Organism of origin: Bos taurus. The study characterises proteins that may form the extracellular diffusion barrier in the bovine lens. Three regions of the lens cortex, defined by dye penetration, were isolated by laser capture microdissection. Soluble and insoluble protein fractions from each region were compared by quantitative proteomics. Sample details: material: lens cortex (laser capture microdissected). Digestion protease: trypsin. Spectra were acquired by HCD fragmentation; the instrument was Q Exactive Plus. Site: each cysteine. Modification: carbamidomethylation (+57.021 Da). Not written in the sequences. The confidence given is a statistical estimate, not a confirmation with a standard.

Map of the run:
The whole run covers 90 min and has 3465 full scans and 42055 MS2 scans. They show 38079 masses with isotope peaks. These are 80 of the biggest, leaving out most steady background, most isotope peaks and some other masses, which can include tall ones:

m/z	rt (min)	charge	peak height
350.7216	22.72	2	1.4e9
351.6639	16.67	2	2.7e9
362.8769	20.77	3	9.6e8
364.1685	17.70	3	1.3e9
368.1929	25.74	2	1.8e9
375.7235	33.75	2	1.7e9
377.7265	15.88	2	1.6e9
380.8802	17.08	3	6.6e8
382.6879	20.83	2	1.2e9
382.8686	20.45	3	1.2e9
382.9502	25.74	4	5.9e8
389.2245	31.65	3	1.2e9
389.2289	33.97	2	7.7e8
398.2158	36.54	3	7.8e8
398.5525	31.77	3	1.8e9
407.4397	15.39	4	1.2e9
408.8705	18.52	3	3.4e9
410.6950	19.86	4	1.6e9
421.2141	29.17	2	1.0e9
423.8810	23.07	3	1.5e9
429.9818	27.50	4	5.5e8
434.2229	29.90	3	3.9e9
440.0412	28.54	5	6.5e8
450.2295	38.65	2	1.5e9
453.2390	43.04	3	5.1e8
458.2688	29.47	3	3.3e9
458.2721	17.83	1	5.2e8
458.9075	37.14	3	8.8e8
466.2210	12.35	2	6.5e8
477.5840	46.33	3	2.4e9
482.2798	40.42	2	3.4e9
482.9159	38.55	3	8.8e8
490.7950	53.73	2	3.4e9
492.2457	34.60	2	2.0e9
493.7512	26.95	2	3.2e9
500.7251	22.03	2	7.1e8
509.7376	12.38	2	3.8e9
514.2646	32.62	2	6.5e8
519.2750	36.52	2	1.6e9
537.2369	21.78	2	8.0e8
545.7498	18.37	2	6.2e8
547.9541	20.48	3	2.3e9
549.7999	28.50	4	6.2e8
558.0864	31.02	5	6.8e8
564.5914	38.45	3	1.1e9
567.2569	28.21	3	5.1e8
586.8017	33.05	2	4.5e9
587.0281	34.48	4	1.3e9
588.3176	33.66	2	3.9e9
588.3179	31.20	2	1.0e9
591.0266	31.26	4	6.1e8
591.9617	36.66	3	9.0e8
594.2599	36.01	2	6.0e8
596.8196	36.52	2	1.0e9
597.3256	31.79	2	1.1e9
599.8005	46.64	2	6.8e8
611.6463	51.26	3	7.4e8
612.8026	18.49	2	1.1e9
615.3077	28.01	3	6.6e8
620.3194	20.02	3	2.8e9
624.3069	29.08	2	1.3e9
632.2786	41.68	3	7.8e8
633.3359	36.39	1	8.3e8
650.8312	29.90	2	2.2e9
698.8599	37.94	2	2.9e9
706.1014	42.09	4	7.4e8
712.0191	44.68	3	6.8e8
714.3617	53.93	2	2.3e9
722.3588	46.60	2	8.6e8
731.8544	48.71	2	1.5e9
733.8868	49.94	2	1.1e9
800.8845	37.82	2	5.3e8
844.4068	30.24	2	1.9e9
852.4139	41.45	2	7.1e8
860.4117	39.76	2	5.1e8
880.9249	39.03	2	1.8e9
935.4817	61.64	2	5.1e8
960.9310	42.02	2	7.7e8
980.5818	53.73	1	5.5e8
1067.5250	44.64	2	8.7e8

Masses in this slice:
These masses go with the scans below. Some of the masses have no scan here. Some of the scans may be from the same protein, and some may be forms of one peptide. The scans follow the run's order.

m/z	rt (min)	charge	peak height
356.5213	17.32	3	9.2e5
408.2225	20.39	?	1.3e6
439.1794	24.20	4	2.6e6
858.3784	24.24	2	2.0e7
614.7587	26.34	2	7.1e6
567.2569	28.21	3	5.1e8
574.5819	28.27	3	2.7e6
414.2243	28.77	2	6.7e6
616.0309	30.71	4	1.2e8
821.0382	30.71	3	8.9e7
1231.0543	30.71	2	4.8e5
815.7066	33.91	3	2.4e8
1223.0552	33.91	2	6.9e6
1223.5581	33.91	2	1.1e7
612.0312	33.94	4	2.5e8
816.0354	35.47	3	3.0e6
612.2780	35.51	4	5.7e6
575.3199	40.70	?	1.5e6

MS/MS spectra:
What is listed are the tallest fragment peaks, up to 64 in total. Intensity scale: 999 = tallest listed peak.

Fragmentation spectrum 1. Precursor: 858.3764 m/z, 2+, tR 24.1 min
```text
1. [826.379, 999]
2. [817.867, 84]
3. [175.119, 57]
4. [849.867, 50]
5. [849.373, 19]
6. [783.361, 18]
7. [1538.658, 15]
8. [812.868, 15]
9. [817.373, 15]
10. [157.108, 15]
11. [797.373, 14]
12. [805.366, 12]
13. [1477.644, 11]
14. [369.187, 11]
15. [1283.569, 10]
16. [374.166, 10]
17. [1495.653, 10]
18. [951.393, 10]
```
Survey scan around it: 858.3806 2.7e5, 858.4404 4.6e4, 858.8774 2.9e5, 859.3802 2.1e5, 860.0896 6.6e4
First choice: RM[+15.9949]EFTSSCPNVSER
ID confidence: 0.60
Protein: Beta-crystallin A3 (CRYBA1, P11843), if the peptide is right
Peak identities: 175.119 [y1+], 1283.569 [y11+], 157.108 [y1-H2O+], 374.166 [y3-NH3+], 1495.653 [y13-CH4SO+], 369.187 [b3-CH4SO+], 951.393 [b8-CH4SO+], 1477.644 [b13-CH4SO+], 826.379 [precursor-CH4SO++], 849.373 [precursor-H2O++], 849.867 [precursor-NH3++]

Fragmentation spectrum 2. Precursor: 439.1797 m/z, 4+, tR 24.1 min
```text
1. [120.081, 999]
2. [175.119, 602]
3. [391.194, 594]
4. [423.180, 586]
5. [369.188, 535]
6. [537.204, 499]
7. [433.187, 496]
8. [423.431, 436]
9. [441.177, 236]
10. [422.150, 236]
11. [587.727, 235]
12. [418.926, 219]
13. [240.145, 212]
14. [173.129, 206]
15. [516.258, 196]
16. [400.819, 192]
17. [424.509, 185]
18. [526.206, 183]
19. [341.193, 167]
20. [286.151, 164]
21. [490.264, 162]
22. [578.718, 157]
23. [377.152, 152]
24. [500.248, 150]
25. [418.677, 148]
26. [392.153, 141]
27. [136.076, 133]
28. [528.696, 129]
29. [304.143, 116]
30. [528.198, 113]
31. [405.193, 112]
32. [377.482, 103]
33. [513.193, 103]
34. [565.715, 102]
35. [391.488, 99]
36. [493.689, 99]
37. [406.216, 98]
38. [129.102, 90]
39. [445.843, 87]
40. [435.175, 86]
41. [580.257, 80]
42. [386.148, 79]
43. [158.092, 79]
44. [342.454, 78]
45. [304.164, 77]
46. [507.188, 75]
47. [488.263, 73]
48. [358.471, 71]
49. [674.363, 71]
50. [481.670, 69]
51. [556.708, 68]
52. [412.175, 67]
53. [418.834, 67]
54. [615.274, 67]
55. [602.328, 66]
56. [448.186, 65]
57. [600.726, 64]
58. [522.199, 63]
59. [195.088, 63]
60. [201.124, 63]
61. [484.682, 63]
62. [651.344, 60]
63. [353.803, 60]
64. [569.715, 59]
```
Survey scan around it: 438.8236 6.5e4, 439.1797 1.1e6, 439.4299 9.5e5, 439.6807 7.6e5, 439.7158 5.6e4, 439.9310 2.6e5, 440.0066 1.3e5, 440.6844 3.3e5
First choice: unknown

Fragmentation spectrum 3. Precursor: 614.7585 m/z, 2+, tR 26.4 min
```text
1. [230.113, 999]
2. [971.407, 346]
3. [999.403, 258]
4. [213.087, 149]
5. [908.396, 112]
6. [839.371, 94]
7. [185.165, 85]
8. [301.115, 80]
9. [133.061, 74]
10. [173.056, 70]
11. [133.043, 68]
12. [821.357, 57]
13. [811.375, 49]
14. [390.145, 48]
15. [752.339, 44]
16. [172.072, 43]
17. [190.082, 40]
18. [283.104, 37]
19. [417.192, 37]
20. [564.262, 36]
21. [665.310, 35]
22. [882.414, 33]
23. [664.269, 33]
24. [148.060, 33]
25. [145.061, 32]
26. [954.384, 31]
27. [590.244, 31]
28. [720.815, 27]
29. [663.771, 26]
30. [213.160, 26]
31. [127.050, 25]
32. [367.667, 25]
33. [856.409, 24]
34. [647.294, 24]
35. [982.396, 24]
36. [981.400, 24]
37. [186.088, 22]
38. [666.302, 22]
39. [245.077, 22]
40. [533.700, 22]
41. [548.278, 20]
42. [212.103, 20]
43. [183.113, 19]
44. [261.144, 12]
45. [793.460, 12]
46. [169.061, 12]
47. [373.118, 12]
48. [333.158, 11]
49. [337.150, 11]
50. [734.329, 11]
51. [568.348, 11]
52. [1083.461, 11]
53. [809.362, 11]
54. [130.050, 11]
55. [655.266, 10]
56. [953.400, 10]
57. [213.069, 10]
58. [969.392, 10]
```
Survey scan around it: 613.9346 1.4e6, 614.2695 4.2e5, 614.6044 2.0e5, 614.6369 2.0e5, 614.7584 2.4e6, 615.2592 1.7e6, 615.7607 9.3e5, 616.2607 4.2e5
First choice: RMEFTSSCPN
ID confidence: 0.99
Protein: Beta-crystallin A3 (CRYBA1, P11843)
Peak identities: 133.061 [y1+], 230.113 [y2+], 390.145 [y3+], 417.192 [b3+], 564.262 [b4+], 665.310 [b5+], 333.158 [b5++], 752.339 [b6+], 839.371 [b7+], 999.403 [b8+], 212.103 [y2-H2O+], 213.087 [y2-NH3+], 373.118 [y3-NH3+], 647.294 [b5-H2O+], 734.329 [b6-H2O+], 367.667 [b6-H2O++], 821.357 [b7-H2O+], 981.400 [b8-H2O+], 811.375 [a7+], 971.407 [a8+], 133.043 [imm(C(cam))], 982.396 [b8-H2O+ iso1]

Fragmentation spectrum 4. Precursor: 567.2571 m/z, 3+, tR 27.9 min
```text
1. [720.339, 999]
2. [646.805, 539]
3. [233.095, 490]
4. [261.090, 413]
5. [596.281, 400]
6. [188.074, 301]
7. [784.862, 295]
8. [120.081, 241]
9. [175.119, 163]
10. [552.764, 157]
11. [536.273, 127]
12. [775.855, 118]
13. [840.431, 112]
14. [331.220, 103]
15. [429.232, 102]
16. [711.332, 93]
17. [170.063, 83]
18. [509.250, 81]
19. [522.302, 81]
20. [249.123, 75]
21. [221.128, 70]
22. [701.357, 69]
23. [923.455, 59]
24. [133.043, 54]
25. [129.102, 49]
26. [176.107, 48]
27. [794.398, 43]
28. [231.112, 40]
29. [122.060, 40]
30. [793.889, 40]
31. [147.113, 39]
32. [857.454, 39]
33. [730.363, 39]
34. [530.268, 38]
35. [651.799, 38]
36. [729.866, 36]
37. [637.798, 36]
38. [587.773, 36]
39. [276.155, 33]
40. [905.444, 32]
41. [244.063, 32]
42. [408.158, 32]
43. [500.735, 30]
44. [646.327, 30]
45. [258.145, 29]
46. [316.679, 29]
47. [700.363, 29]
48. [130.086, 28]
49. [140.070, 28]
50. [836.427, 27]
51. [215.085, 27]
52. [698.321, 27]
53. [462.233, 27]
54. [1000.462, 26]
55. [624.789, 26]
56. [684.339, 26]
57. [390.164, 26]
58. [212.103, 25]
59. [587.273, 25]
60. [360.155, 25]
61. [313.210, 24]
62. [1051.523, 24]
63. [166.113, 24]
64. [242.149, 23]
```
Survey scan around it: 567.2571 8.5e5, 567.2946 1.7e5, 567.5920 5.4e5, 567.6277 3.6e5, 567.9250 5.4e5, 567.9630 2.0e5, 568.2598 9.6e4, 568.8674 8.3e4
First choice: no reliable match

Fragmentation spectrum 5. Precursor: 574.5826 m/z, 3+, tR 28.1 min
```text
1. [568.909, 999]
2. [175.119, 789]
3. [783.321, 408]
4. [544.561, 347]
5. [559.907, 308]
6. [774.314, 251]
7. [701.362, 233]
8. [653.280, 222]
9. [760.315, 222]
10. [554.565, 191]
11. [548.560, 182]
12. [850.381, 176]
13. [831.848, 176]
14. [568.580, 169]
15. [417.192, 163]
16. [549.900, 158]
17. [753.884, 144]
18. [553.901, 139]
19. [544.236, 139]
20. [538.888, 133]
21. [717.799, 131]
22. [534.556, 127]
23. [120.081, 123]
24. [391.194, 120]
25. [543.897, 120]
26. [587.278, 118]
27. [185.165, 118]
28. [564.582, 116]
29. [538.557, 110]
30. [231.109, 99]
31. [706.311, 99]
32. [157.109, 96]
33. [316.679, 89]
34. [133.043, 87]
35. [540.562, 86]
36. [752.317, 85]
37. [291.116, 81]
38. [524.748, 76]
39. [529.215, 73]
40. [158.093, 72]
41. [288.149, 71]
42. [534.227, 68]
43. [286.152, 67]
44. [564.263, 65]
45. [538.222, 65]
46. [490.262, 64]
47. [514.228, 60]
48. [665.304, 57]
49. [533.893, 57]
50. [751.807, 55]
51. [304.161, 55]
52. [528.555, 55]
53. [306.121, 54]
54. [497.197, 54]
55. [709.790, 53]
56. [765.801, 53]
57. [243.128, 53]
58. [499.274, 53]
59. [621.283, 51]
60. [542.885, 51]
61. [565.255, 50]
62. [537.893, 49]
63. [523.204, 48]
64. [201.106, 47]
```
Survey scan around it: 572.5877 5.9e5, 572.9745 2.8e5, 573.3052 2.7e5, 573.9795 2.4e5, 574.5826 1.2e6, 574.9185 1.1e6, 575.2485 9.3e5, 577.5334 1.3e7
First choice: unidentified

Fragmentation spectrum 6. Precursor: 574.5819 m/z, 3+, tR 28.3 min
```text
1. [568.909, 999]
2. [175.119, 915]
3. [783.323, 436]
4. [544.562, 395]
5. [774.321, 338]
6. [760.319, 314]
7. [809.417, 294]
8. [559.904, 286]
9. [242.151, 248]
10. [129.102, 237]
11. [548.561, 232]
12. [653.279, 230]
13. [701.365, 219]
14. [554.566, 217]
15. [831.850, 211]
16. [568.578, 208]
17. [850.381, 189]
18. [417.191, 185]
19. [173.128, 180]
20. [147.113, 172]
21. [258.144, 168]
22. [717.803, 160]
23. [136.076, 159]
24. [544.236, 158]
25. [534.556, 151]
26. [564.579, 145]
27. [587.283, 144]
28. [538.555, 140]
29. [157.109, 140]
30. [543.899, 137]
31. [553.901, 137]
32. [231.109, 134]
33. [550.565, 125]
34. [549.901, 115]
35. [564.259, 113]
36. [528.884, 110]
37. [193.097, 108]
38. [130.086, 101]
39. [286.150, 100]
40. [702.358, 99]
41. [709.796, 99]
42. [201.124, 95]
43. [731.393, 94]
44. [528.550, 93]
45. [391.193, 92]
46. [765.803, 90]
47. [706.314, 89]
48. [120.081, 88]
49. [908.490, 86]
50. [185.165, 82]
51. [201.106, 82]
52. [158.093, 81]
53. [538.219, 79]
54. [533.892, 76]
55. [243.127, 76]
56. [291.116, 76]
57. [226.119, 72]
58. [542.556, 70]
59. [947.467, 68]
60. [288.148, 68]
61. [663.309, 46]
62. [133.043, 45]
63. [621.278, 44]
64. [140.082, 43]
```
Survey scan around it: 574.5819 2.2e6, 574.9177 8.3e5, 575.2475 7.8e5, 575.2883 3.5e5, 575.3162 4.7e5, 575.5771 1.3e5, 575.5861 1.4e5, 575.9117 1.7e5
First choice: unidentified

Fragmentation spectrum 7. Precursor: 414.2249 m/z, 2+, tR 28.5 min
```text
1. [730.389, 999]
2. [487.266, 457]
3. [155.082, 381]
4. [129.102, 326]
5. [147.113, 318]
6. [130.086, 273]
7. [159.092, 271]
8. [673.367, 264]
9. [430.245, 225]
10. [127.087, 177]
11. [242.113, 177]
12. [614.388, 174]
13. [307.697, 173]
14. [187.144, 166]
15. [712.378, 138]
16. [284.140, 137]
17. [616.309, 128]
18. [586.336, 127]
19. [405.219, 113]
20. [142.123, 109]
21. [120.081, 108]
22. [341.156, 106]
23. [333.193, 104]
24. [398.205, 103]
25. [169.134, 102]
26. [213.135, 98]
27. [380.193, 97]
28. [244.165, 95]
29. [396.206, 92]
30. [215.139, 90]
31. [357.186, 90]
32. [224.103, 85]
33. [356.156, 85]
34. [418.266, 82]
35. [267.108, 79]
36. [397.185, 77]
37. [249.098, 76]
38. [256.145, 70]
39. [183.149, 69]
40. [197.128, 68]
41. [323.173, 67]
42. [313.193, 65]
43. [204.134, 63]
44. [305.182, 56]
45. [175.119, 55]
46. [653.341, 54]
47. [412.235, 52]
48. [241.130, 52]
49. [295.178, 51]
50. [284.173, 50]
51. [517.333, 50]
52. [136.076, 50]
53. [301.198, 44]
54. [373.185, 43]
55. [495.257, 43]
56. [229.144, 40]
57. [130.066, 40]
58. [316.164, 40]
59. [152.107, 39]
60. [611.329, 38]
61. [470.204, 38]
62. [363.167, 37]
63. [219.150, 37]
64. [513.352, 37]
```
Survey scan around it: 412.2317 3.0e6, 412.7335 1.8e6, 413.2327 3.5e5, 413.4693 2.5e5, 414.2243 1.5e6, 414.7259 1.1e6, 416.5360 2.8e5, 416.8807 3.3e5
First choice: PGSVGPWK
ID confidence: 0.99
Protein: Beta-crystallin A3 (CRYBA1, P11843)
Peak identities: 147.113 [y1+], 333.193 [y2+], 430.245 [y3+], 487.266 [y4+], 586.336 [y5+], 673.367 [y6+], 730.389 [y7+], 155.082 [b2+], 242.113 [b3+], 398.205 [b5+], 495.257 [b6+], 129.102 [y1-H2O+], 130.086 [y1-NH3+], 316.164 [y2-NH3+], 412.235 [y3-H2O+], 712.378 [y7-H2O+], 357.186 [y7-NH3++], 224.103 [b3-H2O+], 323.173 [b4-H2O+], 380.193 [b5-H2O+], 127.087 [a2+], 405.219 [precursor-H2O++], 256.145 [int PW-CO], 284.140 [int PW], 159.092 [imm(W)]

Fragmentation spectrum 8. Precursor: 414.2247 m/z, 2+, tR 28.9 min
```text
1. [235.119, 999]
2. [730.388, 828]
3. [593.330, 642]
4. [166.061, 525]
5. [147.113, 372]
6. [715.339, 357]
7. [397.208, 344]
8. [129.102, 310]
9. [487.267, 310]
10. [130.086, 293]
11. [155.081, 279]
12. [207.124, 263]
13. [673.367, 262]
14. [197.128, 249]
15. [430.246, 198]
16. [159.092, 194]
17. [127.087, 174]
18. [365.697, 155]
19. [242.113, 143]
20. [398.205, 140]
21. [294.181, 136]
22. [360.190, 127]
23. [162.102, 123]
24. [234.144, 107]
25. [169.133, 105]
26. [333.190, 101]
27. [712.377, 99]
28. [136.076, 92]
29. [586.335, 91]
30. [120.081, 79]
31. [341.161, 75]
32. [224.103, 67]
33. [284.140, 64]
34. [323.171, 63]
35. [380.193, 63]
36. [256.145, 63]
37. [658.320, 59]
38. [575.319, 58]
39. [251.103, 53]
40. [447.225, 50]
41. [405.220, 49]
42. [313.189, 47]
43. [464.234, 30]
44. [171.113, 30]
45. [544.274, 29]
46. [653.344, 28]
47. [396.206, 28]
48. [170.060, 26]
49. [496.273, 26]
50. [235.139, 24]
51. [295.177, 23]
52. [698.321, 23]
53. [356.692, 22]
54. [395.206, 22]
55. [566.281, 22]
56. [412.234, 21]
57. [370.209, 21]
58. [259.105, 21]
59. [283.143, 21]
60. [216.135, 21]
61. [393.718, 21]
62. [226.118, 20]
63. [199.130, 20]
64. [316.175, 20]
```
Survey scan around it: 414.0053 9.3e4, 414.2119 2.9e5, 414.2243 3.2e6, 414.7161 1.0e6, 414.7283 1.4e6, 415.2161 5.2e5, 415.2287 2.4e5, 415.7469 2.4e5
The same precursor as scan 7 and at about the same time. Shared peaks include scan 7's b5+, y1+, y2+, y3+, y4+, y5+, y6+ and y7+.
First choice: PGSVGPWK
ID confidence: 0.99
Protein: Beta-crystallin A3 (CRYBA1, P11843)
Peak identities: 147.113 [y1+], 333.190 [y2+], 430.246 [y3+], 487.267 [y4+], 586.335 [y5+], 673.367 [y6+], 730.388 [y7+], 365.697 [y7++], 155.081 [b2+], 242.113 [b3+], 398.205 [b5+], 129.102 [y1-H2O+], 130.086 [y1-NH3+], 412.234 [y3-H2O+], 712.377 [y7-H2O+], 356.692 [y7-H2O++], 224.103 [b3-H2O+], 323.171 [b4-H2O+], 380.193 [b5-H2O+], 127.087 [a2+], 370.209 [a5+], 405.220 [precursor-H2O++], 256.145 [int PW-CO], 284.140 [int PW], 341.161 [int GPW], 159.092 [imm(W)]

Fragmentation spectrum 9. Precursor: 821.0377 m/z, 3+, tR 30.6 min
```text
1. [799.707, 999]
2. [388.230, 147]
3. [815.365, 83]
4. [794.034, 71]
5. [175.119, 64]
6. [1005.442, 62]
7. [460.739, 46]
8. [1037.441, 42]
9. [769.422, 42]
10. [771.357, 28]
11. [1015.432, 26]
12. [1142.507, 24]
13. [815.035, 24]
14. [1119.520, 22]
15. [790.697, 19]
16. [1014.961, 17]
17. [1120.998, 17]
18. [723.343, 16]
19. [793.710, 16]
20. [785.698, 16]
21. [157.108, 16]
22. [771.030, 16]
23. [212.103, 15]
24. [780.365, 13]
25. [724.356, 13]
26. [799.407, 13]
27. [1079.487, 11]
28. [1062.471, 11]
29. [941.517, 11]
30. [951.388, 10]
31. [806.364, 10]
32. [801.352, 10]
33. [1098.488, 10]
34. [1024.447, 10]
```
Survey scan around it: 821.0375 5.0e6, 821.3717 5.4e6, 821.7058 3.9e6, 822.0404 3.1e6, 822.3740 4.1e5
First choice: RM[+15.9949]EFTSSCPNVSERNFDNVR
ID confidence: 0.90
Protein: Beta-crystallin A3 (CRYBA1, P11843)
Peak identities: 175.119 [y1+], 388.230 [y3+], 460.739 [y7++], 1014.961 [y17++], 1079.487 [y18++], 1037.441 [b17++], 157.108 [y1-H2O+], 1119.520 [y9-NH3+], 799.707 [precursor-CH4SO+++], 815.035 [precursor-H2O+++], 815.365 [precursor-NH3+++]

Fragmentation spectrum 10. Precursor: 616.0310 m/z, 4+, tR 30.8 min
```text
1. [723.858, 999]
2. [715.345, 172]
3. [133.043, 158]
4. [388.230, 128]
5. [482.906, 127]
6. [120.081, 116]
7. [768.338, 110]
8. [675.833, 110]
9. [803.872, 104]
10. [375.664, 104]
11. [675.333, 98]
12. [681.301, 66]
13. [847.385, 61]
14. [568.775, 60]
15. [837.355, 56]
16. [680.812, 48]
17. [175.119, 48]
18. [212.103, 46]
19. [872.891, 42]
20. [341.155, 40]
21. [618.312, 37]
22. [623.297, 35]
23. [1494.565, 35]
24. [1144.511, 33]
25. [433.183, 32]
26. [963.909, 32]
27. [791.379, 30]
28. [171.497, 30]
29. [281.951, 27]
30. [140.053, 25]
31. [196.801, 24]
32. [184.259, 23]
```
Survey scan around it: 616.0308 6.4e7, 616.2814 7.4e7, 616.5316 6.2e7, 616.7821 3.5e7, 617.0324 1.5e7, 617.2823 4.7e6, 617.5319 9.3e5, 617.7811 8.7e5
First choice: RM[+15.9949]EFTSSCPNVSERNFDNVR
ID confidence: 0.99
Protein: Beta-crystallin A3 (CRYBA1, P11843)
Peak identities: 175.119 [y1+], 388.230 [y3+], 568.775 [y9++], 618.312 [y10++], 675.333 [y11++], 723.858 [y12++], 482.906 [y12+++], 803.872 [y13++], 847.385 [y14++], 433.183 [b3+], 681.301 [b5+], 341.155 [b5++], 768.338 [b6+], 715.345 [y12-NH3++], 375.664 [b6-H2O++], 837.355 [b7-H2O+], 212.103 [int PN], 120.081 [imm(F)], 133.043 [imm(C(cam))], 675.833 [y11++ iso1]

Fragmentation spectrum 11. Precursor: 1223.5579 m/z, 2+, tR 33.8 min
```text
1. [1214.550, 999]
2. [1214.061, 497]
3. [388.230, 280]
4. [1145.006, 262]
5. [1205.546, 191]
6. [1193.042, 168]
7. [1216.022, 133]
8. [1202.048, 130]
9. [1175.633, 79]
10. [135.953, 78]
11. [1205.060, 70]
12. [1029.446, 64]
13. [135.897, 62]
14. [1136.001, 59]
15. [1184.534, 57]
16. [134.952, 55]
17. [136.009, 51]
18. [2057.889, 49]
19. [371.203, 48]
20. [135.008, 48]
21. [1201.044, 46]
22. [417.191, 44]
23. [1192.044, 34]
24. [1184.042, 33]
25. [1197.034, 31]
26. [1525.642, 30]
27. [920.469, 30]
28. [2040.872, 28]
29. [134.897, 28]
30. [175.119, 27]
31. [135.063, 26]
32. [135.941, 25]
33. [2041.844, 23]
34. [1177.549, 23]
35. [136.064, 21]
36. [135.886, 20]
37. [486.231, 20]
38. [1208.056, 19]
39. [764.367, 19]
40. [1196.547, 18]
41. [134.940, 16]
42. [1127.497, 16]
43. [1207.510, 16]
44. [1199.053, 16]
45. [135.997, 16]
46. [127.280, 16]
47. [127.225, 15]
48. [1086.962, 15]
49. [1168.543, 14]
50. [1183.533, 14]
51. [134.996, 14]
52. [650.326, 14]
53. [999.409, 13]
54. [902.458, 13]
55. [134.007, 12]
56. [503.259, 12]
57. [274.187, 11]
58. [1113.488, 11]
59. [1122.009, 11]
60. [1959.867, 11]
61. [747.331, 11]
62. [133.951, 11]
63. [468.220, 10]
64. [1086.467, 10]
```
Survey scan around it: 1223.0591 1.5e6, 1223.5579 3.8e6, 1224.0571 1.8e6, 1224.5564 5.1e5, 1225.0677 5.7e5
First choice: RMEFTSSCPNVSERNFDNVR isolated at M+1
ID confidence: 0.99
Protein: Beta-crystallin A3 (CRYBA1, P11843)
Peak identities: 175.119 [y1+], 274.187 [y2+], 388.230 [y3+], 503.259 [y4+], 650.326 [y5+], 764.367 [y6+], 920.469 [y7+], 1145.006 [y19++], 417.191 [b3+], 999.409 [b8+], 1525.642 [b13+], 2057.889 [b17+], 1029.446 [b17++], 1086.467 [b18++], 1136.001 [b19++], 371.203 [y3-NH3+], 486.231 [y4-NH3+], 902.458 [y7-H2O+], 2040.872 [b17-NH3+], 1127.497 [b19-NH3++], 1214.061 [precursor-H2O++], 1214.550 [precursor-NH3++], 1086.962 [b18++ iso1]

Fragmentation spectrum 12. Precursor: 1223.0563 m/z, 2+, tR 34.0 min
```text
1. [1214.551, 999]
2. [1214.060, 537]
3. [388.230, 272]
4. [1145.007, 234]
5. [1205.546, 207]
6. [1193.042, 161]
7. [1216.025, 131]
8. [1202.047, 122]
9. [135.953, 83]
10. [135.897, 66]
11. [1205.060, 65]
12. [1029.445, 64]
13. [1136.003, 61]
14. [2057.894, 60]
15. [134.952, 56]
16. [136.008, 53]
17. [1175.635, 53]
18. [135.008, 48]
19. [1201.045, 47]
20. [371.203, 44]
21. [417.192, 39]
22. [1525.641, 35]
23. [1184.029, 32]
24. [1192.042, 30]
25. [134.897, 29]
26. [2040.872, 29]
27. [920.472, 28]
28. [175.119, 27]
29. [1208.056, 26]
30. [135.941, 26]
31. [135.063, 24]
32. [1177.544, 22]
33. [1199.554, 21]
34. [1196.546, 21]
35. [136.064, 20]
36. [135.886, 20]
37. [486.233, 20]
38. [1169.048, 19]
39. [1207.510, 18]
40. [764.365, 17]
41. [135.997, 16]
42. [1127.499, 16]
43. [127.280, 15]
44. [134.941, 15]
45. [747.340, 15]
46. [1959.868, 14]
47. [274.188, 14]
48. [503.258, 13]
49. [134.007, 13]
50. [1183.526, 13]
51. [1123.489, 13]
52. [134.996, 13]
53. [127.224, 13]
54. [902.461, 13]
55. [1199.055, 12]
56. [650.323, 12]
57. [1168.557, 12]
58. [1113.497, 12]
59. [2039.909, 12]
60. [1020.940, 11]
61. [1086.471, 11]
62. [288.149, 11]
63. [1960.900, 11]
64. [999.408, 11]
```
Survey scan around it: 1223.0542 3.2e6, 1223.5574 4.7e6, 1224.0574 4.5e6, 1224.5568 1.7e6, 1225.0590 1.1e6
Compared with scan 9, this peptide measures about 15.99 Da lighter. Recurring here: that scan's y1+ and y3+. Moved by the same mass, divided by the ion's charge: that scan's b17++ to 1029.445.
First choice: RMEFTSSCPNVSERNFDNVR
ID confidence: 0.99
Protein: Beta-crystallin A3 (CRYBA1, P11843)
Peak identities: 175.119 [y1+], 274.188 [y2+], 388.230 [y3+], 503.258 [y4+], 650.323 [y5+], 764.365 [y6+], 920.472 [y7+], 1145.007 [y19++], 288.149 [b2+], 417.192 [b3+], 999.408 [b8+], 1525.641 [b13+], 2057.894 [b17+], 1029.445 [b17++], 1086.471 [b18++], 1136.003 [b19++], 371.203 [y3-NH3+], 486.233 [y4-NH3+], 747.340 [y6-NH3+], 902.461 [y7-H2O+], 2040.872 [b17-NH3+], 1020.940 [b17-NH3++], 1214.060 [precursor-H2O++], 1214.551 [precursor-NH3++]

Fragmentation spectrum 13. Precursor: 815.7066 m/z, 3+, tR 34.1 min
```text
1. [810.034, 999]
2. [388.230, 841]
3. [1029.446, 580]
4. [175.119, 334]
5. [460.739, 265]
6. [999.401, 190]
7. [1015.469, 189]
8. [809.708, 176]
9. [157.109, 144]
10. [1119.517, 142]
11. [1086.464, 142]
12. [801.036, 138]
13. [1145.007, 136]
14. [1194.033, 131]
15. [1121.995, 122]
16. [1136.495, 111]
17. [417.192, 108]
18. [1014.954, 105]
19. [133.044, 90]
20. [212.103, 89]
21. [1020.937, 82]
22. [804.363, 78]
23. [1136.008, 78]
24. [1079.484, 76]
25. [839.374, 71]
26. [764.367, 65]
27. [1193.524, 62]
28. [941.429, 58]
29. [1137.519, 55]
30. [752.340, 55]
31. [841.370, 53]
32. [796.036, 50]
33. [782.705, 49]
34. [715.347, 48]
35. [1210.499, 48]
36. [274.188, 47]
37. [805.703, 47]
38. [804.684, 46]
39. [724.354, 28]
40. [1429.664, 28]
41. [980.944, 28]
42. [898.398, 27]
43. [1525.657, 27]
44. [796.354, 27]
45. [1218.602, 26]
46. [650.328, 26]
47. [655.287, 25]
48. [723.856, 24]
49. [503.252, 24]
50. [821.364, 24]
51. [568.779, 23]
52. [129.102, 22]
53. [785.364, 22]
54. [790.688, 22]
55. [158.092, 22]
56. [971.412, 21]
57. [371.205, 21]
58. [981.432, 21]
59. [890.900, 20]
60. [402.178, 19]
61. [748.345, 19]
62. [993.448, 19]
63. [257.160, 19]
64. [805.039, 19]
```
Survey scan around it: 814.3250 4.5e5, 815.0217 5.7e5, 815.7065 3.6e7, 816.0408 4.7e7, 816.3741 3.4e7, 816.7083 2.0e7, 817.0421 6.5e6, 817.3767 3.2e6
Same neutral mass as scan 12, in a different charge state and at about the same time. The peaks in common include that scan's b19++, y1+, y2+, y3+, y4+, y5+, y6+ and y19++.
First choice: RMEFTSSCPNVSERNFDNVR
ID confidence: 0.99
Protein: Beta-crystallin A3 (CRYBA1, P11843)
Peak identities: 175.119 [y1+], 274.188 [y2+], 388.230 [y3+], 503.252 [y4+], 650.328 [y5+], 764.367 [y6+], 460.739 [y7++], 568.779 [y9++], 723.856 [y12++], 890.900 [y15++], 941.429 [y16++], 1014.954 [y17++], 1079.484 [y18++], 1145.007 [y19++], 417.192 [b3+], 752.340 [b6+], 839.374 [b7+], 999.401 [b8+], 1210.499 [b10+], 655.287 [b11++], 1525.657 [b13+], 841.370 [b14++], 898.398 [b15++], 1029.446 [b17++], 1086.464 [b18++], 1136.008 [b19++], 157.109 [y1-H2O+], 158.092 [y1-NH3+], 257.160 [y2-NH3+], 371.205 [y3-NH3+], 1119.517 [y9-NH3+], 715.347 [y12-NH3++], 1136.495 [y19-NH3++], 821.364 [b7-H2O+], 1020.937 [b17-NH3++], 971.412 [a8+], 809.708 [precursor-H2O+++], 810.034 [precursor-NH3+++], 212.103 [int PN], 133.044 [imm(C(cam))], 724.354 [y12++ iso1]

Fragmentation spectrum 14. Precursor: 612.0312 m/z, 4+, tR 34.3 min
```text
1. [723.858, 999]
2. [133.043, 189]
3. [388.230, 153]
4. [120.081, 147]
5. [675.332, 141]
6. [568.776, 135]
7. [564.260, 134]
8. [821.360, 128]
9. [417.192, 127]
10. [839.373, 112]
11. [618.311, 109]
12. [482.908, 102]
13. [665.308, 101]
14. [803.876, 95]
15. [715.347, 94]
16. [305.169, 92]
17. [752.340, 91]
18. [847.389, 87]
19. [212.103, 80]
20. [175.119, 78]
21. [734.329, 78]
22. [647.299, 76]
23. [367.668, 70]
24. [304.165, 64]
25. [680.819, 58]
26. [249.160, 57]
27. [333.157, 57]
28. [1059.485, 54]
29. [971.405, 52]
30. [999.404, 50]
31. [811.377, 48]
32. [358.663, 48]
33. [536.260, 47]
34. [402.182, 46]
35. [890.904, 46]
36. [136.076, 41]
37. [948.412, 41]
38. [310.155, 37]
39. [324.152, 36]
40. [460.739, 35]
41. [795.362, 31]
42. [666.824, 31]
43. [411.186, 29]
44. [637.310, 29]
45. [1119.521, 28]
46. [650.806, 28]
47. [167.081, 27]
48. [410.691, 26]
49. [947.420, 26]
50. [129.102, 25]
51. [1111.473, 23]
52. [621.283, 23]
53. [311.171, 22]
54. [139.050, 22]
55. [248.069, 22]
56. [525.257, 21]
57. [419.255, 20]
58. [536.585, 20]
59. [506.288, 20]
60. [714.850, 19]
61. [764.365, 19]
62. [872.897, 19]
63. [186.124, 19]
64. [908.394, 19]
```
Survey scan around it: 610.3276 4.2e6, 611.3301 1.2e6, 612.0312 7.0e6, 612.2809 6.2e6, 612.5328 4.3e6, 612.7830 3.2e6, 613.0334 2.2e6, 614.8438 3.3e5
The same neutral mass as scan 13, in a different charge state and at about the same time. Shared peaks include that scan's b8+, y1+, y3+, y6+, y7++, y9++, y12++ and y15++.
First choice: RMEFTSSCPNVSERNFDNVR
ID confidence: 0.99
Protein: Beta-crystallin A3 (CRYBA1, P11843)
Peak identities: 175.119 [y1+], 388.230 [y3+], 764.365 [y6+], 460.739 [y7++], 525.257 [y8++], 568.776 [y9++], 618.311 [y10++], 675.332 [y11++], 723.858 [y12++], 482.908 [y12+++], 803.876 [y13++], 847.389 [y14++], 890.904 [y15++], 417.192 [b3+], 564.260 [b4+], 665.308 [b5+], 333.157 [b5++], 752.340 [b6+], 839.373 [b7+], 999.404 [b8+], 1119.521 [y9-NH3+], 666.824 [y11-NH3++], 714.850 [y12-H2O++], 715.347 [y12-NH3++], 795.362 [y13-NH3++], 647.299 [b5-H2O+], 324.152 [b5-H2O++], 734.329 [b6-H2O+], 367.668 [b6-H2O++], 821.360 [b7-H2O+], 411.186 [b7-H2O++], 637.310 [a5+], 811.377 [a7+], 971.405 [a8+], 212.103 [int PN], 248.069 [int SC], 311.171 [int PNV], 120.081 [imm(F)], 133.043 [imm(C(cam))]

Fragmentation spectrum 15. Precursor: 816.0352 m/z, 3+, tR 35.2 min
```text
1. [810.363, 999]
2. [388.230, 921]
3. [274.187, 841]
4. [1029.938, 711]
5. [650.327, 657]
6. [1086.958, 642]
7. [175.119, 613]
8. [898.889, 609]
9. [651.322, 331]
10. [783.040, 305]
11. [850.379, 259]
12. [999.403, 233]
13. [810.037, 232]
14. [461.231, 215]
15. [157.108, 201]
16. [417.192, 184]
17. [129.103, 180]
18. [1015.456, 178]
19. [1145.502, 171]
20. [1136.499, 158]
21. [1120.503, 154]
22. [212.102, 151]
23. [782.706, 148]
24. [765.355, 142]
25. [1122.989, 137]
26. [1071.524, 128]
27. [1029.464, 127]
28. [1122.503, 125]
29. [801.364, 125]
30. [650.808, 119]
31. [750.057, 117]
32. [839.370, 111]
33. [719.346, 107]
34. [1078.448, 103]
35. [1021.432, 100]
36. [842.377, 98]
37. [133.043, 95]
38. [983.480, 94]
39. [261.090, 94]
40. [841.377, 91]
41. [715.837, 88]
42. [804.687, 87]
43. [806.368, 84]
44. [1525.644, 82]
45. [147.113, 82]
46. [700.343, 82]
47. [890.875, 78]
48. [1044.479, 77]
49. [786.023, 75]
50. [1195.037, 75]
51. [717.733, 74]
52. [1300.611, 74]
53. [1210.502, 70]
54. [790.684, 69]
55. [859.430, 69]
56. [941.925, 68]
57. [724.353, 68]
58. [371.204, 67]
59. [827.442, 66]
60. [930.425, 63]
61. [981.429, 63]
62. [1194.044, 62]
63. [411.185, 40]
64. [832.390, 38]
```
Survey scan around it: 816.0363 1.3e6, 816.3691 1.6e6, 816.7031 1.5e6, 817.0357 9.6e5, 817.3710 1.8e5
Compared with scan 12, the neutral mass is about 0.99 Da heavier. Shared peaks include scan 12's b3+, b8+, b13+, y1+, y2+, y3+ and y5+. Moved by the same mass, divided by the ion's charge: scan 12's b17++ to 1029.938, b18++ to 1086.958, b19++ to 1136.499, y6+ to 765.355, y19++ to 1145.502.
First choice: RMEFTSSCPNVSERN[+0.9840]FDNVR
ID confidence: 0.99
Protein: Beta-crystallin A3 (CRYBA1, P11843)
Peak identities: 175.119 [y1+], 274.187 [y2+], 388.230 [y3+], 650.327 [y5+], 765.355 [y6+], 461.231 [y7++], 724.353 [y12++], 941.925 [y16++], 1015.456 [y17++], 1145.502 [y19++], 417.192 [b3+], 839.370 [b7+], 999.403 [b8+], 1210.502 [b10+], 1525.644 [b13+], 841.377 [b14++], 898.889 [b15++], 1029.938 [b17++], 1086.958 [b18++], 1136.499 [b19++], 157.108 [y1-H2O+], 371.204 [y3-NH3+], 1120.503 [y9-NH3+], 715.837 [y12-NH3++], 411.185 [b7-H2O++], 1078.448 [b9-H2O+], 1021.432 [b17-NH3++], 810.037 [precursor-H2O+++], 810.363 [precursor-NH3+++], 212.102 [int PN], 261.090 [int ME], 133.043 [imm(C(cam))]

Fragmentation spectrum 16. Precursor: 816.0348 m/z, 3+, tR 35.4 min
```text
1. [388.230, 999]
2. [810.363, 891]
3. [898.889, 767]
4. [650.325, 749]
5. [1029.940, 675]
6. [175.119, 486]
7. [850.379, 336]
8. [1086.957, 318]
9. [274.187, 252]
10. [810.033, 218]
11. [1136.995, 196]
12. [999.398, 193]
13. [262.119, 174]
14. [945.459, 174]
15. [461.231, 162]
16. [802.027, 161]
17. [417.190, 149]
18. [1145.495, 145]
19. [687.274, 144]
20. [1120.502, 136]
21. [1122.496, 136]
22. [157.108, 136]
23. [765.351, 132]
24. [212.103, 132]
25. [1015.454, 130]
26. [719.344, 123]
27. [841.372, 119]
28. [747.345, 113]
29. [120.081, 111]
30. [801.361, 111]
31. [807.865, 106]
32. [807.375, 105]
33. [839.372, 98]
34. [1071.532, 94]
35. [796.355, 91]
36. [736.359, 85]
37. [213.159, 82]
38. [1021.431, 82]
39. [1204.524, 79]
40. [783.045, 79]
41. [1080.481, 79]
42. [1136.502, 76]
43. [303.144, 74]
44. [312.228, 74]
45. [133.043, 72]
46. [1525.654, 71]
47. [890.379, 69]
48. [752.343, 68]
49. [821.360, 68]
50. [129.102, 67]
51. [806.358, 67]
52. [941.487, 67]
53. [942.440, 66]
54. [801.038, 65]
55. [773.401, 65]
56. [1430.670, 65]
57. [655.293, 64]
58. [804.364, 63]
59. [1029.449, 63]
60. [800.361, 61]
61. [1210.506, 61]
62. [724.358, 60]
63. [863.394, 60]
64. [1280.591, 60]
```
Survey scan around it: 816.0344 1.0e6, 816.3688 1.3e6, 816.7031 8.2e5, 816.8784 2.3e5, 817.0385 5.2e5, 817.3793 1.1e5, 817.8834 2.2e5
The same precursor as scan 15 and at about the same time. Shared peaks include that scan's y2+, y3+, y5+, y6+, y7++, y12++, y17++ and y19++.
First choice: RMEFTSSCPNVSERN[+0.9840]FDNVR
ID confidence: 0.99
Protein: Beta-crystallin A3 (CRYBA1, P11843)
Peak identities: 175.119 [y1+], 274.187 [y2+], 388.230 [y3+], 650.325 [y5+], 765.351 [y6+], 461.231 [y7++], 724.358 [y12++], 804.364 [y13++], 1015.454 [y17++], 1145.495 [y19++], 417.190 [b3+], 752.343 [b6+], 839.372 [b7+], 999.398 [b8+], 1210.506 [b10+], 655.293 [b11++], 1525.654 [b13+], 841.372 [b14++], 898.889 [b15++], 1029.940 [b17++], 1086.957 [b18++], 1136.502 [b19++], 157.108 [y1-H2O+], 747.345 [y6-H2O+], 1120.502 [y9-NH3+], 1430.670 [y12-NH3+], 1136.995 [y19-NH3++], 821.360 [b7-H2O+], 890.379 [b15-NH3++], 1021.431 [b17-NH3++], 810.033 [precursor-H2O+++], 810.363 [precursor-NH3+++], 212.103 [int PN], 120.081 [imm(F)], 133.043 [imm(C(cam))]

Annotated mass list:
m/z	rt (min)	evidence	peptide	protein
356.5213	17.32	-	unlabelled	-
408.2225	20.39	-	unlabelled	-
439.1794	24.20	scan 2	unlabelled	-
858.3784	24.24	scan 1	RM[+15.9949]EFTSSCPNVSER (uncertain)	CRYBA1, if the peptide is right
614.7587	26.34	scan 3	RMEFTSSCPN	CRYBA1
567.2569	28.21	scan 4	unlabelled	-
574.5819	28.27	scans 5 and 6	unlabelled	-
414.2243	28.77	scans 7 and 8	PGSVGPWK	CRYBA1
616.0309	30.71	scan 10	RM[+15.9949]EFTSSCPNVSERNFDNVR	CRYBA1
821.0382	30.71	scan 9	RM[+15.9949]EFTSSCPNVSERNFDNVR	CRYBA1
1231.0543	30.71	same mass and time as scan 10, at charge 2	RM[+15.9949]EFTSSCPNVSERNFDNVR	CRYBA1
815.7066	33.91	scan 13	RMEFTSSCPNVSERNFDNVR	CRYBA1
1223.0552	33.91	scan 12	RMEFTSSCPNVSERNFDNVR	CRYBA1
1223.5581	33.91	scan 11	RMEFTSSCPNVSERNFDNVR isolated at M+1	CRYBA1
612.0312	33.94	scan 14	RMEFTSSCPNVSERNFDNVR	CRYBA1
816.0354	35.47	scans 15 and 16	RMEFTSSCPNVSERN[+0.9840]FDNVR	CRYBA1
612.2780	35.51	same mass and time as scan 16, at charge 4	RMEFTSSCPNVSERN[+0.9840]FDNVR	CRYBA1
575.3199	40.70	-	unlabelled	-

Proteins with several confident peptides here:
- Scans 3, 7, 8, 9, 10, 11, 12, 13, 14, 15 and 16: 3 peptides of Beta-crystallin A3 (CRYBA1, P11843). These scans cover residues 25-32 and 45-64 of its 215 residues. Scan 1 may belong here too.